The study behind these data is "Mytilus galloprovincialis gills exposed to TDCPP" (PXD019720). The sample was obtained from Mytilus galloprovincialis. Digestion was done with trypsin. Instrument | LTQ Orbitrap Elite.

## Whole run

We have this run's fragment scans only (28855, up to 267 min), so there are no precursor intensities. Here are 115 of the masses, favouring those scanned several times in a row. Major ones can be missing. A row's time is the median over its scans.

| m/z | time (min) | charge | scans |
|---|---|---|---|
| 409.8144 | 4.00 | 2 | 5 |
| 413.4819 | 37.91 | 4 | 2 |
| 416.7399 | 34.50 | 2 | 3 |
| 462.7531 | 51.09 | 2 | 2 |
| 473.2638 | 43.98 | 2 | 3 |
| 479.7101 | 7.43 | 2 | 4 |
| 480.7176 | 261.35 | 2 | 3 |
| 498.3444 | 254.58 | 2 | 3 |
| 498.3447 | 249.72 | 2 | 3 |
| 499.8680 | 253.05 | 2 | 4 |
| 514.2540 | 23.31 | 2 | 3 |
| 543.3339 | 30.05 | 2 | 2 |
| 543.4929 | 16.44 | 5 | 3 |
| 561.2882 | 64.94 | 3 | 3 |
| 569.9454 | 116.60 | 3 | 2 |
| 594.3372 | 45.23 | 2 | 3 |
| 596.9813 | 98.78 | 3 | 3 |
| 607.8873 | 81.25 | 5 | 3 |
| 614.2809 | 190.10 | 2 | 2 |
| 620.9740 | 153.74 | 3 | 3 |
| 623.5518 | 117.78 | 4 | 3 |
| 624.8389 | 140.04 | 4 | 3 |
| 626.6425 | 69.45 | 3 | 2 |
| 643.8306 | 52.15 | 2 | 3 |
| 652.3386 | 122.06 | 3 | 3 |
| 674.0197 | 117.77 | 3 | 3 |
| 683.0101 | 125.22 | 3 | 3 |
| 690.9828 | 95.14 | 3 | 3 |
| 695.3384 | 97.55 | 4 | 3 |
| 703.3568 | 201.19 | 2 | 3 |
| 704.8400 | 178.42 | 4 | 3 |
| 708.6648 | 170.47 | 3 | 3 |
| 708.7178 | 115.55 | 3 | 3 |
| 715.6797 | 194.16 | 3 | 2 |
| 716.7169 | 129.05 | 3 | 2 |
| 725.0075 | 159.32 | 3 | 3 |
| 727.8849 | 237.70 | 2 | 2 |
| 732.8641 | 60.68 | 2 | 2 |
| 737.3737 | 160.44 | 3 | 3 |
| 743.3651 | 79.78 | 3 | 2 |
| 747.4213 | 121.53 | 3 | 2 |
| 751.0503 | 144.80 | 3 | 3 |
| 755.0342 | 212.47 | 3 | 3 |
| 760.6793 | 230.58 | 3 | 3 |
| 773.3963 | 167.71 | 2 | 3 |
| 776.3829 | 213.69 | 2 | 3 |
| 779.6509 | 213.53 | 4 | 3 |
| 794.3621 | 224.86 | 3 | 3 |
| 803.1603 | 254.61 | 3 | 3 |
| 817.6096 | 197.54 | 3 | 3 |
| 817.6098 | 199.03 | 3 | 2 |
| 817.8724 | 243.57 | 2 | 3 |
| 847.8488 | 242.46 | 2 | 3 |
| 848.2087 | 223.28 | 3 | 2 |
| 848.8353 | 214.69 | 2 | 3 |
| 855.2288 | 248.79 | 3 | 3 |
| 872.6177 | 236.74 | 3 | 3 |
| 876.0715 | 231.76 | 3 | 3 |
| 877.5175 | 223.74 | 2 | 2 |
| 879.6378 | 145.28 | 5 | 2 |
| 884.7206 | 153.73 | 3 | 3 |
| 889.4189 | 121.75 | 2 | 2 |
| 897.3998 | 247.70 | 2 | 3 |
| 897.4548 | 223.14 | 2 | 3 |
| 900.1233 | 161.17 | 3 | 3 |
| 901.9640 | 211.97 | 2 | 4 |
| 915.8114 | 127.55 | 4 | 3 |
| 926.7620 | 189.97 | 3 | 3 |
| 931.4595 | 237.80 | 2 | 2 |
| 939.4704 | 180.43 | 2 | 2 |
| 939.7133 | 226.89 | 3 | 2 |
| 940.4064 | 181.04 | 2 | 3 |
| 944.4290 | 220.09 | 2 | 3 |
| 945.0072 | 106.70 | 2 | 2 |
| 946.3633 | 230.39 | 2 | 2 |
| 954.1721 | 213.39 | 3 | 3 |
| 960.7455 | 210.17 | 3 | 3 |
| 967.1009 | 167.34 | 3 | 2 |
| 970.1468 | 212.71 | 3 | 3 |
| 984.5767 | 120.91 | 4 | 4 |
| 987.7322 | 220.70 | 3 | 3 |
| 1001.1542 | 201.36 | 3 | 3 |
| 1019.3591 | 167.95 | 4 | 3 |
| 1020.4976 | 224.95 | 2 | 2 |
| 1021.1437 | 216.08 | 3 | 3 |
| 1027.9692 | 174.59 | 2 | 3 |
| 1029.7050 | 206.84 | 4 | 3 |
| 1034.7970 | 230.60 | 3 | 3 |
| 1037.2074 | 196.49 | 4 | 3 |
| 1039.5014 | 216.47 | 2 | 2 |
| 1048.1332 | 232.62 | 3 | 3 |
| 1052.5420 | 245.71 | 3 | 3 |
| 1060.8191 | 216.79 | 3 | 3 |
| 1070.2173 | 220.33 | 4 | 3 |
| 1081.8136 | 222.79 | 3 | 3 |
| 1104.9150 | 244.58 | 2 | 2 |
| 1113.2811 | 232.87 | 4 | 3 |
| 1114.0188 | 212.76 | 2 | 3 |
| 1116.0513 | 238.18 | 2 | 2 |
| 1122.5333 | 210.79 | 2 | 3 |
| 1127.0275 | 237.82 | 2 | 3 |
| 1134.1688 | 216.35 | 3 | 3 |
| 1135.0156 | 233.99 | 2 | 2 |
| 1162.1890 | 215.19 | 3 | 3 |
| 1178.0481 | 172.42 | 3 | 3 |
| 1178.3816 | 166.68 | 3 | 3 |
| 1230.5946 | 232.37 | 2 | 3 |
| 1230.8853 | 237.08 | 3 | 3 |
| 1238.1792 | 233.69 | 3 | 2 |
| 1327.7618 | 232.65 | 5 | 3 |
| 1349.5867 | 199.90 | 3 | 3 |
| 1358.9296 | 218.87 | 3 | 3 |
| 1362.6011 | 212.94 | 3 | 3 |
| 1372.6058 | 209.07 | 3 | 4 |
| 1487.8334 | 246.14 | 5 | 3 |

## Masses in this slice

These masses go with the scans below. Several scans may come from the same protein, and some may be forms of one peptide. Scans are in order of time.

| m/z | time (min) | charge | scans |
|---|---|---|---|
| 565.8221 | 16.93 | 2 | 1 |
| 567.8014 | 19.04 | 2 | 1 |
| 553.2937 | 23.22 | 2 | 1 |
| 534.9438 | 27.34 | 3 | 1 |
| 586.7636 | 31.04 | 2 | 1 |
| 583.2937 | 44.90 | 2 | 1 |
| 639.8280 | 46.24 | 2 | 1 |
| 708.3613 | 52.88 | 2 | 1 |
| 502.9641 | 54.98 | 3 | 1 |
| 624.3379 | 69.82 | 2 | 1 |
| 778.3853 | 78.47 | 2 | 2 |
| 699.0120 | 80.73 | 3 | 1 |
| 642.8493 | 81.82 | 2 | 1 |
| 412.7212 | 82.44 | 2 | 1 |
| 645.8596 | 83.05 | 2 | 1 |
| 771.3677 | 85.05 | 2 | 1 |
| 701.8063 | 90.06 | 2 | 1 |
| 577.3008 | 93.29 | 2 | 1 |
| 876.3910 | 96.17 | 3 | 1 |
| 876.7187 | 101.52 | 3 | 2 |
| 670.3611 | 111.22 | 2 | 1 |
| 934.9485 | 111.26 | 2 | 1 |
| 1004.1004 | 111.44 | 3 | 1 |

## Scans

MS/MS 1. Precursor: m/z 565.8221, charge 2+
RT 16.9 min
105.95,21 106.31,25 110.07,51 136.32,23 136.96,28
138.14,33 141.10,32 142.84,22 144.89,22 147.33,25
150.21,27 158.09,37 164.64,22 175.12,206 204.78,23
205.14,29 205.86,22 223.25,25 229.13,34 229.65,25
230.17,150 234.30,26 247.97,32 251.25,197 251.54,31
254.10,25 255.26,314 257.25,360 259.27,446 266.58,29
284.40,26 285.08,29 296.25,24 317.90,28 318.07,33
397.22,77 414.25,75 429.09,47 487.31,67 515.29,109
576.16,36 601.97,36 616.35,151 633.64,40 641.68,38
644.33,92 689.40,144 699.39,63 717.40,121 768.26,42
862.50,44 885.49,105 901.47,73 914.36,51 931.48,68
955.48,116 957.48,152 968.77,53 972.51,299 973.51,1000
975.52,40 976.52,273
Rank 1: K[+229.1629]EETPAAR
ID confidence: 0.50
Next best: [+229.1629]-KEETPAAR (0.25); something else (0.25)
Source protein: Protein disulfide-isomerase (MGAL_10B011470, A0A8B6EJ02), if the peptide is right
Peak annotations, assuming the first: 175.12 y_1, 616.35 b_3, 230.17 whole tag, 689.40 a_4, 717.40 b_4, 515.29 y_5, 885.49 b_6, 644.33 y_6, 397.22 y_4-NH3, 414.25 y_4, 487.31 b_2, 699.39 b_4-H2O, 158.09 y_1-NH3, 229.13 y_2-NH3

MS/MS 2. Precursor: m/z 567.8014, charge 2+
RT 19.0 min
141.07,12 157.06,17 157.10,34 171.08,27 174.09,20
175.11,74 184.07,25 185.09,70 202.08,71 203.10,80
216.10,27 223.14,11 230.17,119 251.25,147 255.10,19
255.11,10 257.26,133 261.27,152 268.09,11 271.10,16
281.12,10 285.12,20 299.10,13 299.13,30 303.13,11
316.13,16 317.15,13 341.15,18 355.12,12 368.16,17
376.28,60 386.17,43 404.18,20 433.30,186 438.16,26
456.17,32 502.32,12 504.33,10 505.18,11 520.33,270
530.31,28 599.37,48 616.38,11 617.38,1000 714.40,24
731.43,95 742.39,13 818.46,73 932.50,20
Rank 1: TTNSNPSGK[+229.1629]
ID confidence: 0.99
Next best: none in contention
Source protein: AP-2 complex subunit mu-1 (MGAL_10B056133, A0A8B6FEC1)
Peak annotations: 617.38 y_4, 520.33 y_3, 433.30 y_2, 230.17 whole tag, 731.43 y_5, 203.10 b_2, 175.11 a_2, 818.46 y_6, 202.08 int NS, 185.09 b_2-H2O, 376.28 y_1, 599.37 y_4-H2O, 386.17 b_4-H2O, 299.13 b_3-H2O, 216.10 int TN, 184.07 int NS-H2O, 714.40 y_5-NH3, 404.18 b_4, 932.50 y_7, 174.09 int NS-CO, 285.12 int TNS-H2O, 316.13 int NSN, 317.15 b_3, 502.32 y_3-H2O, 303.13 int TNS

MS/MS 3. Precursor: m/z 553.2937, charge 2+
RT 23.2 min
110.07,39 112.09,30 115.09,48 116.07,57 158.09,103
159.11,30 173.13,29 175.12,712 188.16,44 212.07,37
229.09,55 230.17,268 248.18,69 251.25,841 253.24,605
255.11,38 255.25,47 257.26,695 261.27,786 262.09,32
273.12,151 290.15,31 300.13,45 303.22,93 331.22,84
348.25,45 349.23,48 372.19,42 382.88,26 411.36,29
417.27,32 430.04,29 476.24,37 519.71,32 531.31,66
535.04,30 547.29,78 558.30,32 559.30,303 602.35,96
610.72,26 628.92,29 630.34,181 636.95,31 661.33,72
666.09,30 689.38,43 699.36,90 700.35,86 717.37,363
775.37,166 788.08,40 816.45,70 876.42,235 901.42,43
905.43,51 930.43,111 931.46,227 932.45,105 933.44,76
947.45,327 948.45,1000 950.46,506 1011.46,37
Rank 1: [+229.1629]-TNNASVDR
ID confidence: 0.99
Next best: none in contention
Source protein: Uncharacterized protein (MGAL_10B028609, A0A8B6DTP8)
Peak annotations: 175.12 y_1, 717.37 b_5, 559.30 b_3, 230.17 whole tag, 931.46 b_7, 630.34 b_4, 775.37 y_7, 273.12 y_2-NH3, 158.09 y_1-NH3, 602.35 a_4, 303.22 a_1, 699.36 b_5-H2O, 700.35 b_5-NH3, 331.22 b_1, 547.29 y_5, 661.33 y_6, 816.45 b_6, 531.31 a_3, 300.13 int NNA, 689.38 a_5, 372.19 y_3-NH3, 476.24 y_4, 417.27 a_2, 290.15 y_2, 112.09 imm. R-NH3

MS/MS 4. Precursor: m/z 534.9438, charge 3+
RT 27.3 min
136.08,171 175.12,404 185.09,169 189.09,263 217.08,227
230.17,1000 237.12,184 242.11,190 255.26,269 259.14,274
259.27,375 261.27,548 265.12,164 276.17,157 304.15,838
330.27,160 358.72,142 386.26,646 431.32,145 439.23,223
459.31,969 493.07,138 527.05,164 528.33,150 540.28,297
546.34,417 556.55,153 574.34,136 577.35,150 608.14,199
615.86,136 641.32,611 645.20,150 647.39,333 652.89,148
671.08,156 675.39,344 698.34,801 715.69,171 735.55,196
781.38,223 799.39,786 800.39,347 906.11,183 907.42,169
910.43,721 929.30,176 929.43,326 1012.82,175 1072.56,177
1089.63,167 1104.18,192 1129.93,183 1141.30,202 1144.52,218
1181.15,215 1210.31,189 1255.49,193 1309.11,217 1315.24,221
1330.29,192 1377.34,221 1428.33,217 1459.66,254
Rank 1: TK[+229.1629]SEETGTTYTR
ID confidence: 0.99
Next best: none in contention
Source protein: Uncharacterized protein (MGAL_10B064882, A0A8B6D8W8)
Peak annotations: 230.17 whole tag, 459.31 b_2, 698.34 y_6, 799.39 y_7, 910.43 y_8-H2O, 641.32 y_5, 546.34 b_3, 175.12 y_1, 675.39 b_4, 647.39 a_4, 540.28 y_4, 259.14 y_2-NH3, 439.23 y_3, 781.38 y_7-H2O, 1144.52 y_10, 136.08 imm. Y, 276.17 y_2, 528.33 b_3-H2O, 431.32 a_2, 574.34 int K[+229.1629]SE

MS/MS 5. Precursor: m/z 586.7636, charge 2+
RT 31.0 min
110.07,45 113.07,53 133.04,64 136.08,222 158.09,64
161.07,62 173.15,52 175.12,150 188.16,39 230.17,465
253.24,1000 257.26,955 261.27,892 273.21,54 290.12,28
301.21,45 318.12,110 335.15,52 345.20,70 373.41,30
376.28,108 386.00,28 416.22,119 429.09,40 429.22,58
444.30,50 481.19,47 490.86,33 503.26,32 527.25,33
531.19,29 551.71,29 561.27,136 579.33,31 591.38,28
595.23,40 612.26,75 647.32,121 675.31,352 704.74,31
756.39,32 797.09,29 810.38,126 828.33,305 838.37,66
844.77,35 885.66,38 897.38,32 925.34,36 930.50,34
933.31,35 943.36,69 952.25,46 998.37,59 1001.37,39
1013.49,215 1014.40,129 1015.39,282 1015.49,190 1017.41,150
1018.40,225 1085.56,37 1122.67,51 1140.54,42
Rank 1: [+229.1629]-DSENYC[+57.0215]R
ID confidence: 0.98
Next best: none in contention
Source protein: Apolipoprotein (AM593_05069, A0A3L5TUH3)
Peak annotations: 230.17 whole tag, 675.31 b_4, 828.33 y_6, 136.08 imm. Y, 175.12 y_1, 561.27 b_3, 810.38 a_5, 647.32 a_4, 318.12 y_2-NH3, 612.26 y_4, 345.20 b_1, 838.37 b_5, 158.09 y_1-NH3, 133.04 imm. C(cam), 335.15 y_2, 481.19 y_3-NH3, 595.23 y_4-NH3

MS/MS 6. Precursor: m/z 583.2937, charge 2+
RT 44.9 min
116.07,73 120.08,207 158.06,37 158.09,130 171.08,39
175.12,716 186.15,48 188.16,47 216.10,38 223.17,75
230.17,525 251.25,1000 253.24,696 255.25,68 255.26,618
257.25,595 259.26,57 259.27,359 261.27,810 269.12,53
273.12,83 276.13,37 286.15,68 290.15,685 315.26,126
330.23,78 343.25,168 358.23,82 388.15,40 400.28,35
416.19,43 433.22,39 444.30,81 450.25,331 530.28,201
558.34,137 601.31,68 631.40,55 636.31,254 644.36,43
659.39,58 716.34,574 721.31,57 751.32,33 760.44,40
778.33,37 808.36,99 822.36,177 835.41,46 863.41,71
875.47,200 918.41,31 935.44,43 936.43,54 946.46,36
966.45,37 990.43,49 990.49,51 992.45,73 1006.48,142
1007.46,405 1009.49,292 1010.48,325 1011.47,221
Rank 1: [+229.1629]-QGDADFQR
ID confidence: 0.99
Next best: none in contention
Source protein: Actinin alpha (MGAL_10B074205, A0A8B6H3U1)
Peak annotations: 175.12 y_1, 716.34 b_5, 230.17 whole tag, 450.25 y_3, 636.31 y_5, 120.08 imm. F, 530.28 b_3, 158.09 y_1-NH3, 808.36 y_7, 358.23 b_1, 330.23 a_1, 863.41 b_6, 601.31 b_4, 286.15 y_2-NH3, 835.41 a_6, 433.22 y_3-NH3
Probable co-eluting peptide: [+229.1629]-LTNTTDDR (2+, m/z 582.81): 290.15 y_2, 444.30 b_2, 558.34 b_3, 659.39 b_4, 721.31 y_6, 760.44 b_5, 822.36 y_7, 875.47 b_6, 990.49 b_7

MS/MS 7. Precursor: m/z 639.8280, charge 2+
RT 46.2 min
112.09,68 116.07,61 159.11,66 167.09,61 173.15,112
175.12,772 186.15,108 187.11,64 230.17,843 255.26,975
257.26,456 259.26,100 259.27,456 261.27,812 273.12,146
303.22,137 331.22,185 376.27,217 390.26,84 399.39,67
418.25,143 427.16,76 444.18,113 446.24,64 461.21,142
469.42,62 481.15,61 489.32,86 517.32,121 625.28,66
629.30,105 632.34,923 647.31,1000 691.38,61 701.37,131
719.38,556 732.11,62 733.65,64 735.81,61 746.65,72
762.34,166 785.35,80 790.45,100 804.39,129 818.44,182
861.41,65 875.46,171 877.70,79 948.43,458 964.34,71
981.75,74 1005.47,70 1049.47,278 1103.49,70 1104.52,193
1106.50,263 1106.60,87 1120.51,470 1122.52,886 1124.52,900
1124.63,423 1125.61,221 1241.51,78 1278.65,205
Rank 1: [+229.1629]-TSVDSVGNDR
ID confidence: 0.99
Next best: none in contention
Source protein: Uncharacterized protein (MGAL_10B055727, A0A8B6DMB9)
Peak annotations: 647.31 y_6, 632.34 b_4, 230.17 whole tag, 175.12 y_1, 719.38 b_5, 948.43 y_9, 1278.65 precursor, 331.22 b_1, 818.44 b_6, 875.46 b_7, 762.34 y_7, 273.12 y_2-NH3, 418.25 b_2, 461.21 y_4, 303.22 a_1, 701.37 b_5-H2O, 517.32 b_3, 444.18 y_4-NH3, 629.30 y_6-H2O, 790.45 a_6, 489.32 a_3, 390.26 a_2, 112.09 imm. R-NH3, 861.41 y_8, 691.38 a_5

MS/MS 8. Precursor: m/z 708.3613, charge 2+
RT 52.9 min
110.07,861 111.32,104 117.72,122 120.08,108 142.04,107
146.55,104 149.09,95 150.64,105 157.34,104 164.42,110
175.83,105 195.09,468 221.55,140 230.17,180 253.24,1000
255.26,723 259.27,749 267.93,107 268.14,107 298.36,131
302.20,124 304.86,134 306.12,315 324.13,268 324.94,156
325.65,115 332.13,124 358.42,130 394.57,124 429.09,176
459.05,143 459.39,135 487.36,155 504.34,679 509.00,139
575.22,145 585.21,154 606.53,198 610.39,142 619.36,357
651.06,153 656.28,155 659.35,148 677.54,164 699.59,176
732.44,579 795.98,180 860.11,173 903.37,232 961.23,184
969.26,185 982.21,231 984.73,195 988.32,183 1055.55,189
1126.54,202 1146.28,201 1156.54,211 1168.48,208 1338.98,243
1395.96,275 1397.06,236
Rank 1: HGETC[+57.0215]VLDGAK[+229.1629]
ID confidence: 0.99
Next best: none in contention
Source protein: Uncharacterized protein (MGAL_10B061575, A0A8B6EA84)
Peak annotations: 504.34 y_3, 732.44 y_5, 195.09 b_2, 619.36 y_4, 306.12 b_3-H2O, 324.13 b_3, 230.17 whole tag, 585.21 b_5

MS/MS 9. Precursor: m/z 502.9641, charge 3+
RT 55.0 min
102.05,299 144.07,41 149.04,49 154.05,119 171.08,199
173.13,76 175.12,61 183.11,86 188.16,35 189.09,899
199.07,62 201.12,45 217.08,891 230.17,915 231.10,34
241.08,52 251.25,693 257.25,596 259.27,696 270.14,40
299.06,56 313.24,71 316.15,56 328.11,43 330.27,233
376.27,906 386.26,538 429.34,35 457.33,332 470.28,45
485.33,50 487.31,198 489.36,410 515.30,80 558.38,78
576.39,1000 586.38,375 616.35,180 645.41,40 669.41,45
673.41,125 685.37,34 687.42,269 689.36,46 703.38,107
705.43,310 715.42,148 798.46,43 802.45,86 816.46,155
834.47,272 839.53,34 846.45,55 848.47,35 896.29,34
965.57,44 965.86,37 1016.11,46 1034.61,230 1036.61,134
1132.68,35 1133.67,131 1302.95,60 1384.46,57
Rank 1: SEVK[+229.1629]EESIK[+229.1629]
ID confidence: 0.99
Next best: none in contention
Source protein: ADF-H domain-containing protein (MGAL_10B004338, A0A8B6CBH0)
Peak annotations: 576.39 y_3, 230.17 whole tag, 376.27 y_1, 189.09 a_2, 217.08 b_2, 489.36 y_2, 586.38 int EVK[+229.1629], 457.33 int VK[+229.1629], 705.43 y_4, 102.05 imm. E, 834.47 y_5, 687.42 y_4-H2O, 487.31 int K[+229.1629]E, 616.35 int K[+229.1629]EE, 816.46 y_5-H2O, 715.42 int EVK[+229.1629]E, 673.41 b_4, 703.38 int K[+229.1629]EES, 183.11 int SI-H2O, 802.45 b_5, 558.38 y_3-H2O, 173.13 int SI-CO, 199.07 b_2-H2O, 316.15 b_3, 201.12 int SI, 645.41 a_4, 429.34 int VK[+229.1629]-CO

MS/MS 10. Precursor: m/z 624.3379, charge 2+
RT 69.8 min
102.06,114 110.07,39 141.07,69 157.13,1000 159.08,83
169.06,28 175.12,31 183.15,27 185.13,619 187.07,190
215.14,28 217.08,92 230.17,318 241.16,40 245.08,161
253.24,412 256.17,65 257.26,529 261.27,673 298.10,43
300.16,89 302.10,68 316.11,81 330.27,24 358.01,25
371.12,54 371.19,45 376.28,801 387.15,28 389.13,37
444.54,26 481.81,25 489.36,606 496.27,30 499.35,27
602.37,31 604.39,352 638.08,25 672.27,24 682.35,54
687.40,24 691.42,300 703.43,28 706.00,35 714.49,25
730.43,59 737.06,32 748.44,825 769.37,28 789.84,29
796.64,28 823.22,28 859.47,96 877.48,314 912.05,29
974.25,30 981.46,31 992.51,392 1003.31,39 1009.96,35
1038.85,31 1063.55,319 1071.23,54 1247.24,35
Rank 1: ALADEGSDIK[+229.1629]
ID confidence: 0.99
Next best: none in contention
Source protein: Protein disulfide-isomerase (MGAL_10B011470, A0A8B6EJ02)
Peak annotations: 157.13 a_2, 748.44 y_5, 376.28 y_1, 185.13 b_2, 489.36 y_2, 992.51 y_7, 604.39 y_3, 1063.55 y_8, 230.17 whole tag, 877.48 y_6, 691.42 y_4, 187.07 int AD, 245.08 int DE, 102.06 imm. E, 859.47 y_6-H2O, 217.08 int DE-CO, 300.16 int LAD, 159.08 int AD-CO, 316.11 int ADE, 302.10 int DEG, 256.17 b_3, 730.43 y_5-H2O, 371.19 b_4, 298.10 int ADE-H2O, 389.13 int DEGS

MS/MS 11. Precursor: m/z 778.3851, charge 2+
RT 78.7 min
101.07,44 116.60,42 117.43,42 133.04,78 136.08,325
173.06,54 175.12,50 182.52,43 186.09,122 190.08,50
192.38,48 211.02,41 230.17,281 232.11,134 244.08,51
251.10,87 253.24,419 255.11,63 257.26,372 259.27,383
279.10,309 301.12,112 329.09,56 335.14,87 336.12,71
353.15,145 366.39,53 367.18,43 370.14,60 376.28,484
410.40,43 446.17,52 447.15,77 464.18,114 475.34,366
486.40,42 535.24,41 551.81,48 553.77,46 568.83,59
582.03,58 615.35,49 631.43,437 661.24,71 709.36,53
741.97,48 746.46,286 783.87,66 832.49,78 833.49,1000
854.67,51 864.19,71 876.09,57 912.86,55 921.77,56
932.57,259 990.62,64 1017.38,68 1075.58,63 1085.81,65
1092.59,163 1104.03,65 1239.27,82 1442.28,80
Rank 1: YDGQC[+57.0215]VSDGVVK[+229.1629]
ID confidence: 0.99
Next best: none in contention
Source protein: Uncharacterized protein (MGAL_10B061575, A0A8B6EA84)
Peak annotations: 833.49 y_6, 376.28 y_1, 631.43 y_4, 475.34 y_2, 136.08 imm. Y, 279.10 b_2, 746.46 y_5, 230.17 whole tag, 932.57 y_7, 1092.59 y_8, 186.09 int GQ, 464.18 b_4, 301.12 int DGQ, 251.10 a_2, 133.04 imm. C(cam), 447.15 b_4-NH3, 336.12 b_3, 173.06 int DG, 446.17 b_4-H2O, 101.07 imm. Q

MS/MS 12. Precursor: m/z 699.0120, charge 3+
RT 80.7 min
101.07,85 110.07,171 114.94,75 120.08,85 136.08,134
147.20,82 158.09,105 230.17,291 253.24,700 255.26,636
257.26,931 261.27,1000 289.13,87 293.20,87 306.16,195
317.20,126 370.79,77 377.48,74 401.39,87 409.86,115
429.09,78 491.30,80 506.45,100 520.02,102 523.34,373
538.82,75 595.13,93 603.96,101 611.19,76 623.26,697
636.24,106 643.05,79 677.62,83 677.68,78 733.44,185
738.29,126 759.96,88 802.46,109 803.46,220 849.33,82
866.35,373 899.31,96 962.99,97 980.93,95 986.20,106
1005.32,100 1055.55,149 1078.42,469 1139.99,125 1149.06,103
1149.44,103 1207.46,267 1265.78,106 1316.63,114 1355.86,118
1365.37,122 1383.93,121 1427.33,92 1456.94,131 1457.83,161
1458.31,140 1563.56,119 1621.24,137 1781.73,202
Rank 1: [+229.1629]-SVK[+229.1629]DEPDQN[+0.9840]GMEMR
ID confidence: 0.99
Next best: none in contention
Source protein: Dual oxidase maturation factor 1 (MGAL_10B023686, A0A8B6CAD3)
Peak annotations: 623.26 y_5, 1078.42 y_9, 866.35 y_7, 230.17 whole tag, 1207.46 y_10, 306.16 y_2, 317.20 b_1, 738.29 y_6, 158.09 y_1-NH3, 289.13 y_2-NH3, 101.07 imm. Q, 849.33 y_7-NH3

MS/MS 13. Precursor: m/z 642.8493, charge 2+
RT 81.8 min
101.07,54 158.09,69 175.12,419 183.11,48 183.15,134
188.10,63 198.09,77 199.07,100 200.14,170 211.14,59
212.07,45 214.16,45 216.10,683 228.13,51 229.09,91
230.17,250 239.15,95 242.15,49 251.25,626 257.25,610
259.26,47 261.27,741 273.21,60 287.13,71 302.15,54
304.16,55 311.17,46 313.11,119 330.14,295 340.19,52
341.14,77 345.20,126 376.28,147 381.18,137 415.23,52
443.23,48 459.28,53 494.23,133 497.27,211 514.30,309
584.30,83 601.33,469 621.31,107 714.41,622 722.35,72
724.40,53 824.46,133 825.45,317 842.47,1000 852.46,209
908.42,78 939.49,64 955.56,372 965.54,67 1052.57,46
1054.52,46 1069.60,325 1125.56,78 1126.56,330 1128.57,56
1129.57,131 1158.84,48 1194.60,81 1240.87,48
Rank 1: TNNIQLSPIER
ID confidence: 0.99
Next best: none in contention
Source protein: Ig-like domain-containing protein (MGAL_10B077175, A0A8B6EIJ7)
Peak annotations: 842.47 y_7, 216.10 b_2, 714.41 y_6, 601.33 y_5, 175.12 y_1, 955.56 y_8, 1069.60 y_9, 825.45 y_7-NH3, 514.30 y_4, 330.14 b_3, 497.27 y_4-NH3, 200.14 int NI-CO, 183.15 int PI-CO, 824.46 y_7-H2O, 313.11 b_3-NH3, 199.07 b_2-NH3, 229.09 int NN, 584.30 y_5-NH3, 198.09 b_2-H2O, 287.13 y_2-NH3, 158.09 y_1-NH3, 188.10 a_2, 211.14 int PI, 304.16 y_2, 302.15 a_3, 101.07 imm. Q, 415.23 a_4, 340.19 int PIE, 228.13 int NI, 242.15 int IQ, 443.23 b_4, 1052.57 y_9-NH3, 214.16 int IQ-CO

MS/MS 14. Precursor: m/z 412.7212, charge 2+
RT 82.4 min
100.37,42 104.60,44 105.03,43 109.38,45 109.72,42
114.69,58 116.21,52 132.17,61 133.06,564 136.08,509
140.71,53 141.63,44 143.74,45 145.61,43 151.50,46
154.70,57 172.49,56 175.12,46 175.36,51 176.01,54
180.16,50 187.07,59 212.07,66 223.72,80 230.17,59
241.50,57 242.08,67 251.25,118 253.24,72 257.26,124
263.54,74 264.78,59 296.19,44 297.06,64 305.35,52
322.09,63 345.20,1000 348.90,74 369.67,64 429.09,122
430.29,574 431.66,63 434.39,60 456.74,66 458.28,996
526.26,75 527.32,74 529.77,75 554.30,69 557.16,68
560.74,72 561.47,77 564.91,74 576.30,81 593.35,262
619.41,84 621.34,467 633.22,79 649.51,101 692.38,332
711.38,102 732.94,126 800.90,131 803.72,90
Rank 1: unknown

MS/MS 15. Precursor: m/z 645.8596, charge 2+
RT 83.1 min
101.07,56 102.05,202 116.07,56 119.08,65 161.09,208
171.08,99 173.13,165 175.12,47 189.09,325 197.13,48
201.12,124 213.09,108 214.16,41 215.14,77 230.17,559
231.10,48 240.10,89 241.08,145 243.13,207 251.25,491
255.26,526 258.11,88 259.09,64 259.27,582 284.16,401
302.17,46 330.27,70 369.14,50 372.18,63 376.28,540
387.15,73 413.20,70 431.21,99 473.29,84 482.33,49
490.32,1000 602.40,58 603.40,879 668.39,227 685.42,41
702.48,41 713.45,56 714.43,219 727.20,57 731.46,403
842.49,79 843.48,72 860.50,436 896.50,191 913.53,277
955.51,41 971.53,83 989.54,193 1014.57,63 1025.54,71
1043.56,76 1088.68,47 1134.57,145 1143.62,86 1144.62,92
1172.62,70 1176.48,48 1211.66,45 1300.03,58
Rank 1: TSLEEQLNK[+229.1629]
ID confidence: 0.99
Next best: none in contention
Source protein: Actinin alpha (MGAL_10B074205, A0A8B6H3U1)
Peak annotations: 490.32 y_2, 603.40 y_3, 230.17 whole tag, 376.28 y_1, 860.50 y_5, 731.46 y_4, 284.16 b_3-H2O, 189.09 b_2, 714.43 y_4-NH3, 161.09 a_2, 243.13 int LE, 102.05 imm. E, 989.54 y_6, 173.13 int SL-CO, 241.08 int EE-H2O, 201.12 int SL, 431.21 b_4, 171.08 b_2-H2O, 240.10 int EQ-H2O, 258.11 int EQ, 473.29 y_2-NH3, 971.53 y_6-H2O, 842.49 y_5-H2O, 215.14 int LE-CO, 387.15 int EEQ, 843.48 y_5-NH3, 413.20 b_4-H2O, 259.09 int EE, 372.18 int LEE, 101.07 imm. Q, 713.45 y_4-H2O, 369.14 int EEQ-H2O, 231.10 int EE-CO, 302.17 b_3

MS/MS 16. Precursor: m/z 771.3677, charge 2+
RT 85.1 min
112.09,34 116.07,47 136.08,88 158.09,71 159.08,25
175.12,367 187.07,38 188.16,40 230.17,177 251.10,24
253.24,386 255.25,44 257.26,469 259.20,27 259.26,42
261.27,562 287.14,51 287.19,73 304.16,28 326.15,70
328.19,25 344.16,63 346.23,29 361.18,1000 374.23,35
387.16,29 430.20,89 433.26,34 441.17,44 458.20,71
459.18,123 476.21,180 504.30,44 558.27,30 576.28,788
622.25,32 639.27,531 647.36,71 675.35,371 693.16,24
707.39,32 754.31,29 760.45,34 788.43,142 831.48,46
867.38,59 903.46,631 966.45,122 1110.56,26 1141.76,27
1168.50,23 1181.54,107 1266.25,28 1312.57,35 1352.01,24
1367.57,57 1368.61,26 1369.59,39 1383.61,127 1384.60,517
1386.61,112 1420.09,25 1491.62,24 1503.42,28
Rank 1: [+229.1629]-GSSDVIDYN[+0.9840]GER
ID confidence: 0.99
Next best: none in contention
Source protein: Protein disulfide-isomerase (MGAL_10B011470, A0A8B6EJ02)
Peak annotations: 361.18 y_3, 576.28 b_4, 903.46 b_7, 639.27 y_5, 675.35 b_5, 175.12 y_1, 476.21 y_4, 230.17 whole tag, 788.43 b_6, 459.18 y_4-NH3, 966.45 y_8, 1181.54 b_9, 136.08 imm. Y, 287.19 b_1, 647.36 a_5, 458.20 y_4-H2O, 158.09 y_1-NH3, 344.16 y_3-NH3, 867.38 y_7, 287.14 y_2-NH3, 187.07 int GE, 374.23 b_2, 760.45 a_6, 112.09 imm. R-NH3, 433.26 a_3, 622.25 y_5-NH3, 558.27 b_4-H2O, 346.23 a_2, 754.31 y_6, 304.16 y_2, 259.20 a_1, 328.19 int DVI, 159.08 int GE-CO

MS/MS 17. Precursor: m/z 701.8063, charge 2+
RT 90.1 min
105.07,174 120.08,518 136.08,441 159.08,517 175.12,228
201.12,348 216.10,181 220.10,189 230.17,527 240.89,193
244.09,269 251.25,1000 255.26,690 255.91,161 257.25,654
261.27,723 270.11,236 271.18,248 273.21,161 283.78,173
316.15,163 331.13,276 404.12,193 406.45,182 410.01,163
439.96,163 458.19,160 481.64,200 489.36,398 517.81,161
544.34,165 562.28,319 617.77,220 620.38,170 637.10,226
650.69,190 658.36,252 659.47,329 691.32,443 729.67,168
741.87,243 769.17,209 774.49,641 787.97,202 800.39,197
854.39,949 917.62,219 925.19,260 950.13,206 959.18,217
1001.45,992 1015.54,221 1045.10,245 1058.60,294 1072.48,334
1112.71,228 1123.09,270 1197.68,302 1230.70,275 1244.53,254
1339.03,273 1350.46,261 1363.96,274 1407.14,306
Rank 1: SAGDAFYENC[+57.0215]IR
ID confidence: 0.99
Next best: none in contention
Source protein: Aubergine (MGAL_10B073040, A0A8B6G8F3)
Peak annotations: 1001.45 y_7, 854.39 y_6, 120.08 imm. F, 159.08 b_2, 691.32 y_5, 136.08 imm. Y, 1072.48 y_8, 562.28 y_4, 331.13 b_4, 244.09 int AGD, 1244.53 y_10, 271.18 y_2-NH3, 175.12 y_1, 404.12 int ENC[+57.0215], 216.10 b_3

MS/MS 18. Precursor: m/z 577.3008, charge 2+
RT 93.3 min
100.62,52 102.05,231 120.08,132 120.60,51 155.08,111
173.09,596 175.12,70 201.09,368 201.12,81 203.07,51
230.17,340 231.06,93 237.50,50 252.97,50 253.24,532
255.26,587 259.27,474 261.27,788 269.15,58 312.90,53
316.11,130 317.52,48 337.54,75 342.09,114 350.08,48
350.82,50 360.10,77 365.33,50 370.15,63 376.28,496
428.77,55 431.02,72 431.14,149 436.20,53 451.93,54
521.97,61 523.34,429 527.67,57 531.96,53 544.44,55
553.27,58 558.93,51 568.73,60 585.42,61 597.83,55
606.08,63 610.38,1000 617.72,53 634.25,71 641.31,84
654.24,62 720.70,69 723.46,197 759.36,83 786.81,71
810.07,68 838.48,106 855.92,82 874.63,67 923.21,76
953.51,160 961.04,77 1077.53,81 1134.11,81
Rank 1: AEDDLSFK[+229.1629]
ID confidence: 0.99
Next best: none in contention
Source protein: Uncharacterized protein (MGAL_10B078685, A0A8B6CQW2)
Peak annotations: 610.38 y_3, 173.09 a_2, 376.28 y_1, 523.34 y_2, 201.09 b_2, 230.17 whole tag, 102.05 imm. E, 723.46 y_4, 953.51 y_6, 431.14 b_4, 120.08 imm. F, 316.11 b_3, 342.09 int EDD-H2O, 838.48 y_5, 360.10 int EDD

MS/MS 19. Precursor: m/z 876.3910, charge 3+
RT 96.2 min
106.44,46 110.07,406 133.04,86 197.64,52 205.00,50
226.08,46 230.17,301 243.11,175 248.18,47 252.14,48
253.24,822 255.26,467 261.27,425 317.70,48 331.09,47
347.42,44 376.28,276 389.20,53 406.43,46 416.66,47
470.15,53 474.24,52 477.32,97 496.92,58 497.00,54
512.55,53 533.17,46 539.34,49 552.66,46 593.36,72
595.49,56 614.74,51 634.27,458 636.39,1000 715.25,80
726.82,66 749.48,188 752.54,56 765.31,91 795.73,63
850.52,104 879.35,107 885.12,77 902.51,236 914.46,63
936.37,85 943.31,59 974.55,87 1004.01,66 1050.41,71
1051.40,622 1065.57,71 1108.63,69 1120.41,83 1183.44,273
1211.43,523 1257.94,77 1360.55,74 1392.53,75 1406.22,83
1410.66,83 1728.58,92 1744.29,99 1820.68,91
Rank 1: [+229.1629]-C[+57.0215]EDMNGDC[+57.0215]HGDQETLPYK[+229.1629]
ID confidence: 0.99
Next best: none in contention
Source protein: Uncharacterized protein (MGAL_10B061575, A0A8B6EA84)
Peak annotations: 636.39 y_3, 1051.40 b_7, 1211.43 b_8, 634.27 b_3, 110.07 imm. H, 230.17 whole tag, 376.28 y_1, 1183.44 a_8, 749.48 y_4, 879.35 b_5, 850.52 y_5, 765.31 b_4, 133.04 imm. C(cam), 936.37 b_6, 470.15 int GDC[+57.0215]H, 539.34 y_2

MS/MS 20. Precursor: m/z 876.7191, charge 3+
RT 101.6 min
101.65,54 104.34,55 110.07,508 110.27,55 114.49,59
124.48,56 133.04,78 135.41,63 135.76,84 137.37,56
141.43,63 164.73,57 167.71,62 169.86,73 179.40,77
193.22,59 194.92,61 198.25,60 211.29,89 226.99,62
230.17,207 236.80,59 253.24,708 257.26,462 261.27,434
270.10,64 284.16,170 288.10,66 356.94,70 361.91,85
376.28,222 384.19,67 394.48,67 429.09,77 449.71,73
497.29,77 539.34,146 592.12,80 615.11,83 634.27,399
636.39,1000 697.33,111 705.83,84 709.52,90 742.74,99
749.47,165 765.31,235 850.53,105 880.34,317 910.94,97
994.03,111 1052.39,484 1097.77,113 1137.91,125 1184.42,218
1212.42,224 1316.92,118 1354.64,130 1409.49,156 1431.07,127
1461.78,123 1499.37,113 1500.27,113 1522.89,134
Relative to scan 19, this peptide measures about 0.98 Da heavier. Recurring here: that scan's b_3, b_4, y_1, y_2, y_3 and y_4. Shifted by that mass: that scan's b_5 to 880.34, b_7 to 1052.39, b_8 to 1212.42.
Rank 1: [+229.1629]-C[+57.0215]EDMN[+0.9840]GDC[+57.0215]HGDQETLPYK[+229.1629]
ID confidence: 0.99
Next best: none in contention
Source protein: Uncharacterized protein (MGAL_10B061575, A0A8B6EA84)
Peak annotations: 636.39 y_3, 110.07 imm. H, 1052.39 b_7, 634.27 b_3, 880.34 b_5, 765.31 b_4, 1212.42 b_8, 376.28 y_1, 1184.42 a_8, 230.17 whole tag, 749.47 y_4, 539.34 y_2, 133.04 imm. C(cam)

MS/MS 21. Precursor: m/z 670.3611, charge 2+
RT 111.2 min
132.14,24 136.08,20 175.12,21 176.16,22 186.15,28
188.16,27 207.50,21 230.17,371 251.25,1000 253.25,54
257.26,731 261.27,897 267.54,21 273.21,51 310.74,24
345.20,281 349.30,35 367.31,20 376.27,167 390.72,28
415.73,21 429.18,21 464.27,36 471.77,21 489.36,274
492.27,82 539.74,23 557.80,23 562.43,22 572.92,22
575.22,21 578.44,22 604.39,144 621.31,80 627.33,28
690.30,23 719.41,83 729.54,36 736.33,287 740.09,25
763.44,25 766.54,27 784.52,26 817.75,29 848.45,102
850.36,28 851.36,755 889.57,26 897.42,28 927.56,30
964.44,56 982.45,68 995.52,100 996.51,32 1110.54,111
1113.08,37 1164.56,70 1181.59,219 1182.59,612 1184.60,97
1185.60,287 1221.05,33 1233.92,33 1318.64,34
Rank 1: [+229.1629]-DFEDDIK[+229.1629]
ID confidence: 0.98
Next best: none in contention
Source protein: Eukaryotic translation initiation factor 3 subunit C (MGAL_10B020145, A0A8B6D4L3)
Peak annotations: 851.36 b_5, 230.17 whole tag, 736.33 b_4, 345.20 b_1, 489.36 y_2, 376.27 y_1, 604.39 y_3, 848.45 y_5, 995.52 y_6, 719.41 y_4, 492.27 b_2, 621.31 b_3, 964.44 b_6, 464.27 a_2, 415.73 y_5-H2O^2

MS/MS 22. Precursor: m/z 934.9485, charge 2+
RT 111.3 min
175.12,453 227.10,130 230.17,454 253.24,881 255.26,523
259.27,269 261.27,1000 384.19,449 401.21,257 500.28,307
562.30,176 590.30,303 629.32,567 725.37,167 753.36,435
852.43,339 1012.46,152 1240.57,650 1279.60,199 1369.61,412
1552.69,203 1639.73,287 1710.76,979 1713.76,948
Rank 1: [+229.1629]-SGSEYVC[+57.0215]IDEVPER
ID confidence: 0.99
Next best: none in contention
Source protein: Uncharacterized protein (MGAL_10B064882, A0A8B6D8W8)
Peak annotations: 1240.57 b_9, 629.32 y_5, 230.17 whole tag, 175.12 y_1, 384.19 y_3-NH3, 753.36 b_5, 1369.61 b_10, 852.43 b_6, 500.28 y_4, 590.30 b_4, 401.21 y_3, 1552.69 y_13, 1279.60 y_10, 562.30 a_4, 725.37 a_5, 1012.46 b_7, 227.10 int PE

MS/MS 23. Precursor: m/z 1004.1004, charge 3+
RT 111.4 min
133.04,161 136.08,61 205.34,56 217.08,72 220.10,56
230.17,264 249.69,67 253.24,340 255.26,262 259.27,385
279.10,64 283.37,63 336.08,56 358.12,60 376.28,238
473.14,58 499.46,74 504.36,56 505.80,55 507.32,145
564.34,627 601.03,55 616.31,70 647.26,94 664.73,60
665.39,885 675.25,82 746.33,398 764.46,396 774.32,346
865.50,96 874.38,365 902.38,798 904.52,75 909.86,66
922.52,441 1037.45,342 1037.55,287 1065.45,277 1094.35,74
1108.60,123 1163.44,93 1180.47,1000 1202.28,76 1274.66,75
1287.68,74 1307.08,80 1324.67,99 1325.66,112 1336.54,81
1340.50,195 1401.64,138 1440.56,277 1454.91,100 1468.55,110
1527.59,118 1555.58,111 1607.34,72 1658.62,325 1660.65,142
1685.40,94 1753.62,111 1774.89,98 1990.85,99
Rank 1: DRENC[+57.0215]VQYDC[+57.0215]QSMTDADGTVTGMK[+229.1629]
ID confidence: 0.99
Next best: none in contention
Source protein: Uncharacterized protein (MGAL_10B061575, A0A8B6EA84)
Peak annotations: 1180.47 b_9, 665.39 y_4, 902.38 b_7, 564.34 y_3, 922.52 y_7, 746.33 a_6, 764.46 y_5, 874.38 a_7, 774.32 b_6, 1037.45 a_8, 1037.55 y_8, 1065.45 b_8, 1440.56 a_11, 230.17 whole tag, 376.28 y_1, 1340.50 b_10, 133.04 imm. C(cam), 507.32 y_2, 1108.60 y_9, 1527.59 a_12, 1555.58 b_12, 1468.55 b_11, 1324.67 y_11, 865.50 y_6, 647.26 a_5, 1163.44 b_9-NH3, 675.25 b_5, 904.52 y_7-H2O, 217.08 int TD, 279.10 int YD, 136.08 imm. Y

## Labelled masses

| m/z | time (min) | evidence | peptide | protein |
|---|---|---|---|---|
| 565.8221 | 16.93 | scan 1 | K[+229.1629]EETPAAR (only a guess) | Protein disulfide-isomerase (A0A8B6EJ02), if the peptide is right |
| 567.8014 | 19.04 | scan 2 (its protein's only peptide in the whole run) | TTNSNPSGK[+229.1629] | AP-2 complex subunit mu-1 (A0A8B6FEC1) (rests on one peptide) |
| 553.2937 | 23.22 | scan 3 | [+229.1629]-TNNASVDR | Uncharacterized protein (A0A8B6DTP8) |
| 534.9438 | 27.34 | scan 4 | TK[+229.1629]SEETGTTYTR | Uncharacterized protein (A0A8B6D8W8) |
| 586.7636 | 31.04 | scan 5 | [+229.1629]-DSENYC[+57.0215]R | Apolipoprotein (A0A3L5TUH3) |
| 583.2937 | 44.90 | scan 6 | [+229.1629]-QGDADFQR | Actinin alpha (A0A8B6H3U1) |
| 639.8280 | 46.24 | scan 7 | [+229.1629]-TSVDSVGNDR | Uncharacterized protein (A0A8B6DMB9) |
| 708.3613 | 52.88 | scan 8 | HGETC[+57.0215]VLDGAK[+229.1629] | Uncharacterized protein (A0A8B6EA84) |
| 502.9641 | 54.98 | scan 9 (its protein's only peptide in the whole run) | SEVK[+229.1629]EESIK[+229.1629] | ADF-H domain-containing protein (A0A8B6CBH0) (rests on one peptide) |
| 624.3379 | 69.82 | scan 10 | ALADEGSDIK[+229.1629] | Protein disulfide-isomerase (A0A8B6EJ02) |
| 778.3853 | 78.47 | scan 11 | YDGQC[+57.0215]VSDGVVK[+229.1629] | Uncharacterized protein (A0A8B6EA84) |
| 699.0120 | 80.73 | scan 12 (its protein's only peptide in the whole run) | [+229.1629]-SVK[+229.1629]DEPDQN[+0.9840]GMEMR | Dual oxidase maturation factor 1 (A0A8B6CAD3) (rests on one peptide) |
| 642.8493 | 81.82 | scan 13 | TNNIQLSPIER | Ig-like domain-containing protein (A0A8B6EIJ7) |
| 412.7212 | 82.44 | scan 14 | unassigned | - |
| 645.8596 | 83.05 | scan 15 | TSLEEQLNK[+229.1629] | Actinin alpha (A0A8B6H3U1) |
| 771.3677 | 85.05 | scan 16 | [+229.1629]-GSSDVIDYN[+0.9840]GER | Protein disulfide-isomerase (A0A8B6EJ02) |
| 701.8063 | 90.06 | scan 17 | SAGDAFYENC[+57.0215]IR | Aubergine (A0A8B6G8F3) |
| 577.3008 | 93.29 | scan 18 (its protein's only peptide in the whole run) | AEDDLSFK[+229.1629] | Uncharacterized protein (A0A8B6CQW2) (rests on one peptide) |
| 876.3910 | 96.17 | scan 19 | [+229.1629]-C[+57.0215]EDMNGDC[+57.0215]HGDQETLPYK[+229.1629] | Uncharacterized protein (A0A8B6EA84) |
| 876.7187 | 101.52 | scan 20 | [+229.1629]-C[+57.0215]EDMN[+0.9840]GDC[+57.0215]HGDQETLPYK[+229.1629] | Uncharacterized protein (A0A8B6EA84) |
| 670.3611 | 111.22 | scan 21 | [+229.1629]-DFEDDIK[+229.1629] | Eukaryotic translation initiation factor 3 subunit C (A0A8B6D4L3) |
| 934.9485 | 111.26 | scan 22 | [+229.1629]-SGSEYVC[+57.0215]IDEVPER | Uncharacterized protein (A0A8B6D8W8) |
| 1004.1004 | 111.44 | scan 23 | DRENC[+57.0215]VQYDC[+57.0215]QSMTDADGTVTGMK[+229.1629] | Uncharacterized protein (A0A8B6EA84) |

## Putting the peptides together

- Scans 4 and 22: 2 peptides of Uncharacterized protein (MGAL_10B064882, A0A8B6D8W8). These scans cover residues 44-55 and 180-193 of its 301 residues.
- Scans 6 and 15: 2 peptides of Actinin alpha (MGAL_10B074205, A0A8B6H3U1). These scans cover residues 471-479 and 596-603 of its 701 residues.
- Scans 8, 11, 19, 20 and 23: 4 peptides of Uncharacterized protein (MGAL_10B061575, A0A8B6EA84). These scans cover residues 71-82, 142-165, 226-236 and 269-286 of its 314 residues.
- Scans 10 and 16: 2 peptides of Protein disulfide-isomerase (MGAL_10B011470, A0A8B6EJ02). These scans cover residues 68-77 and 445-456 of its 497 residues. Scan 1 may belong here too.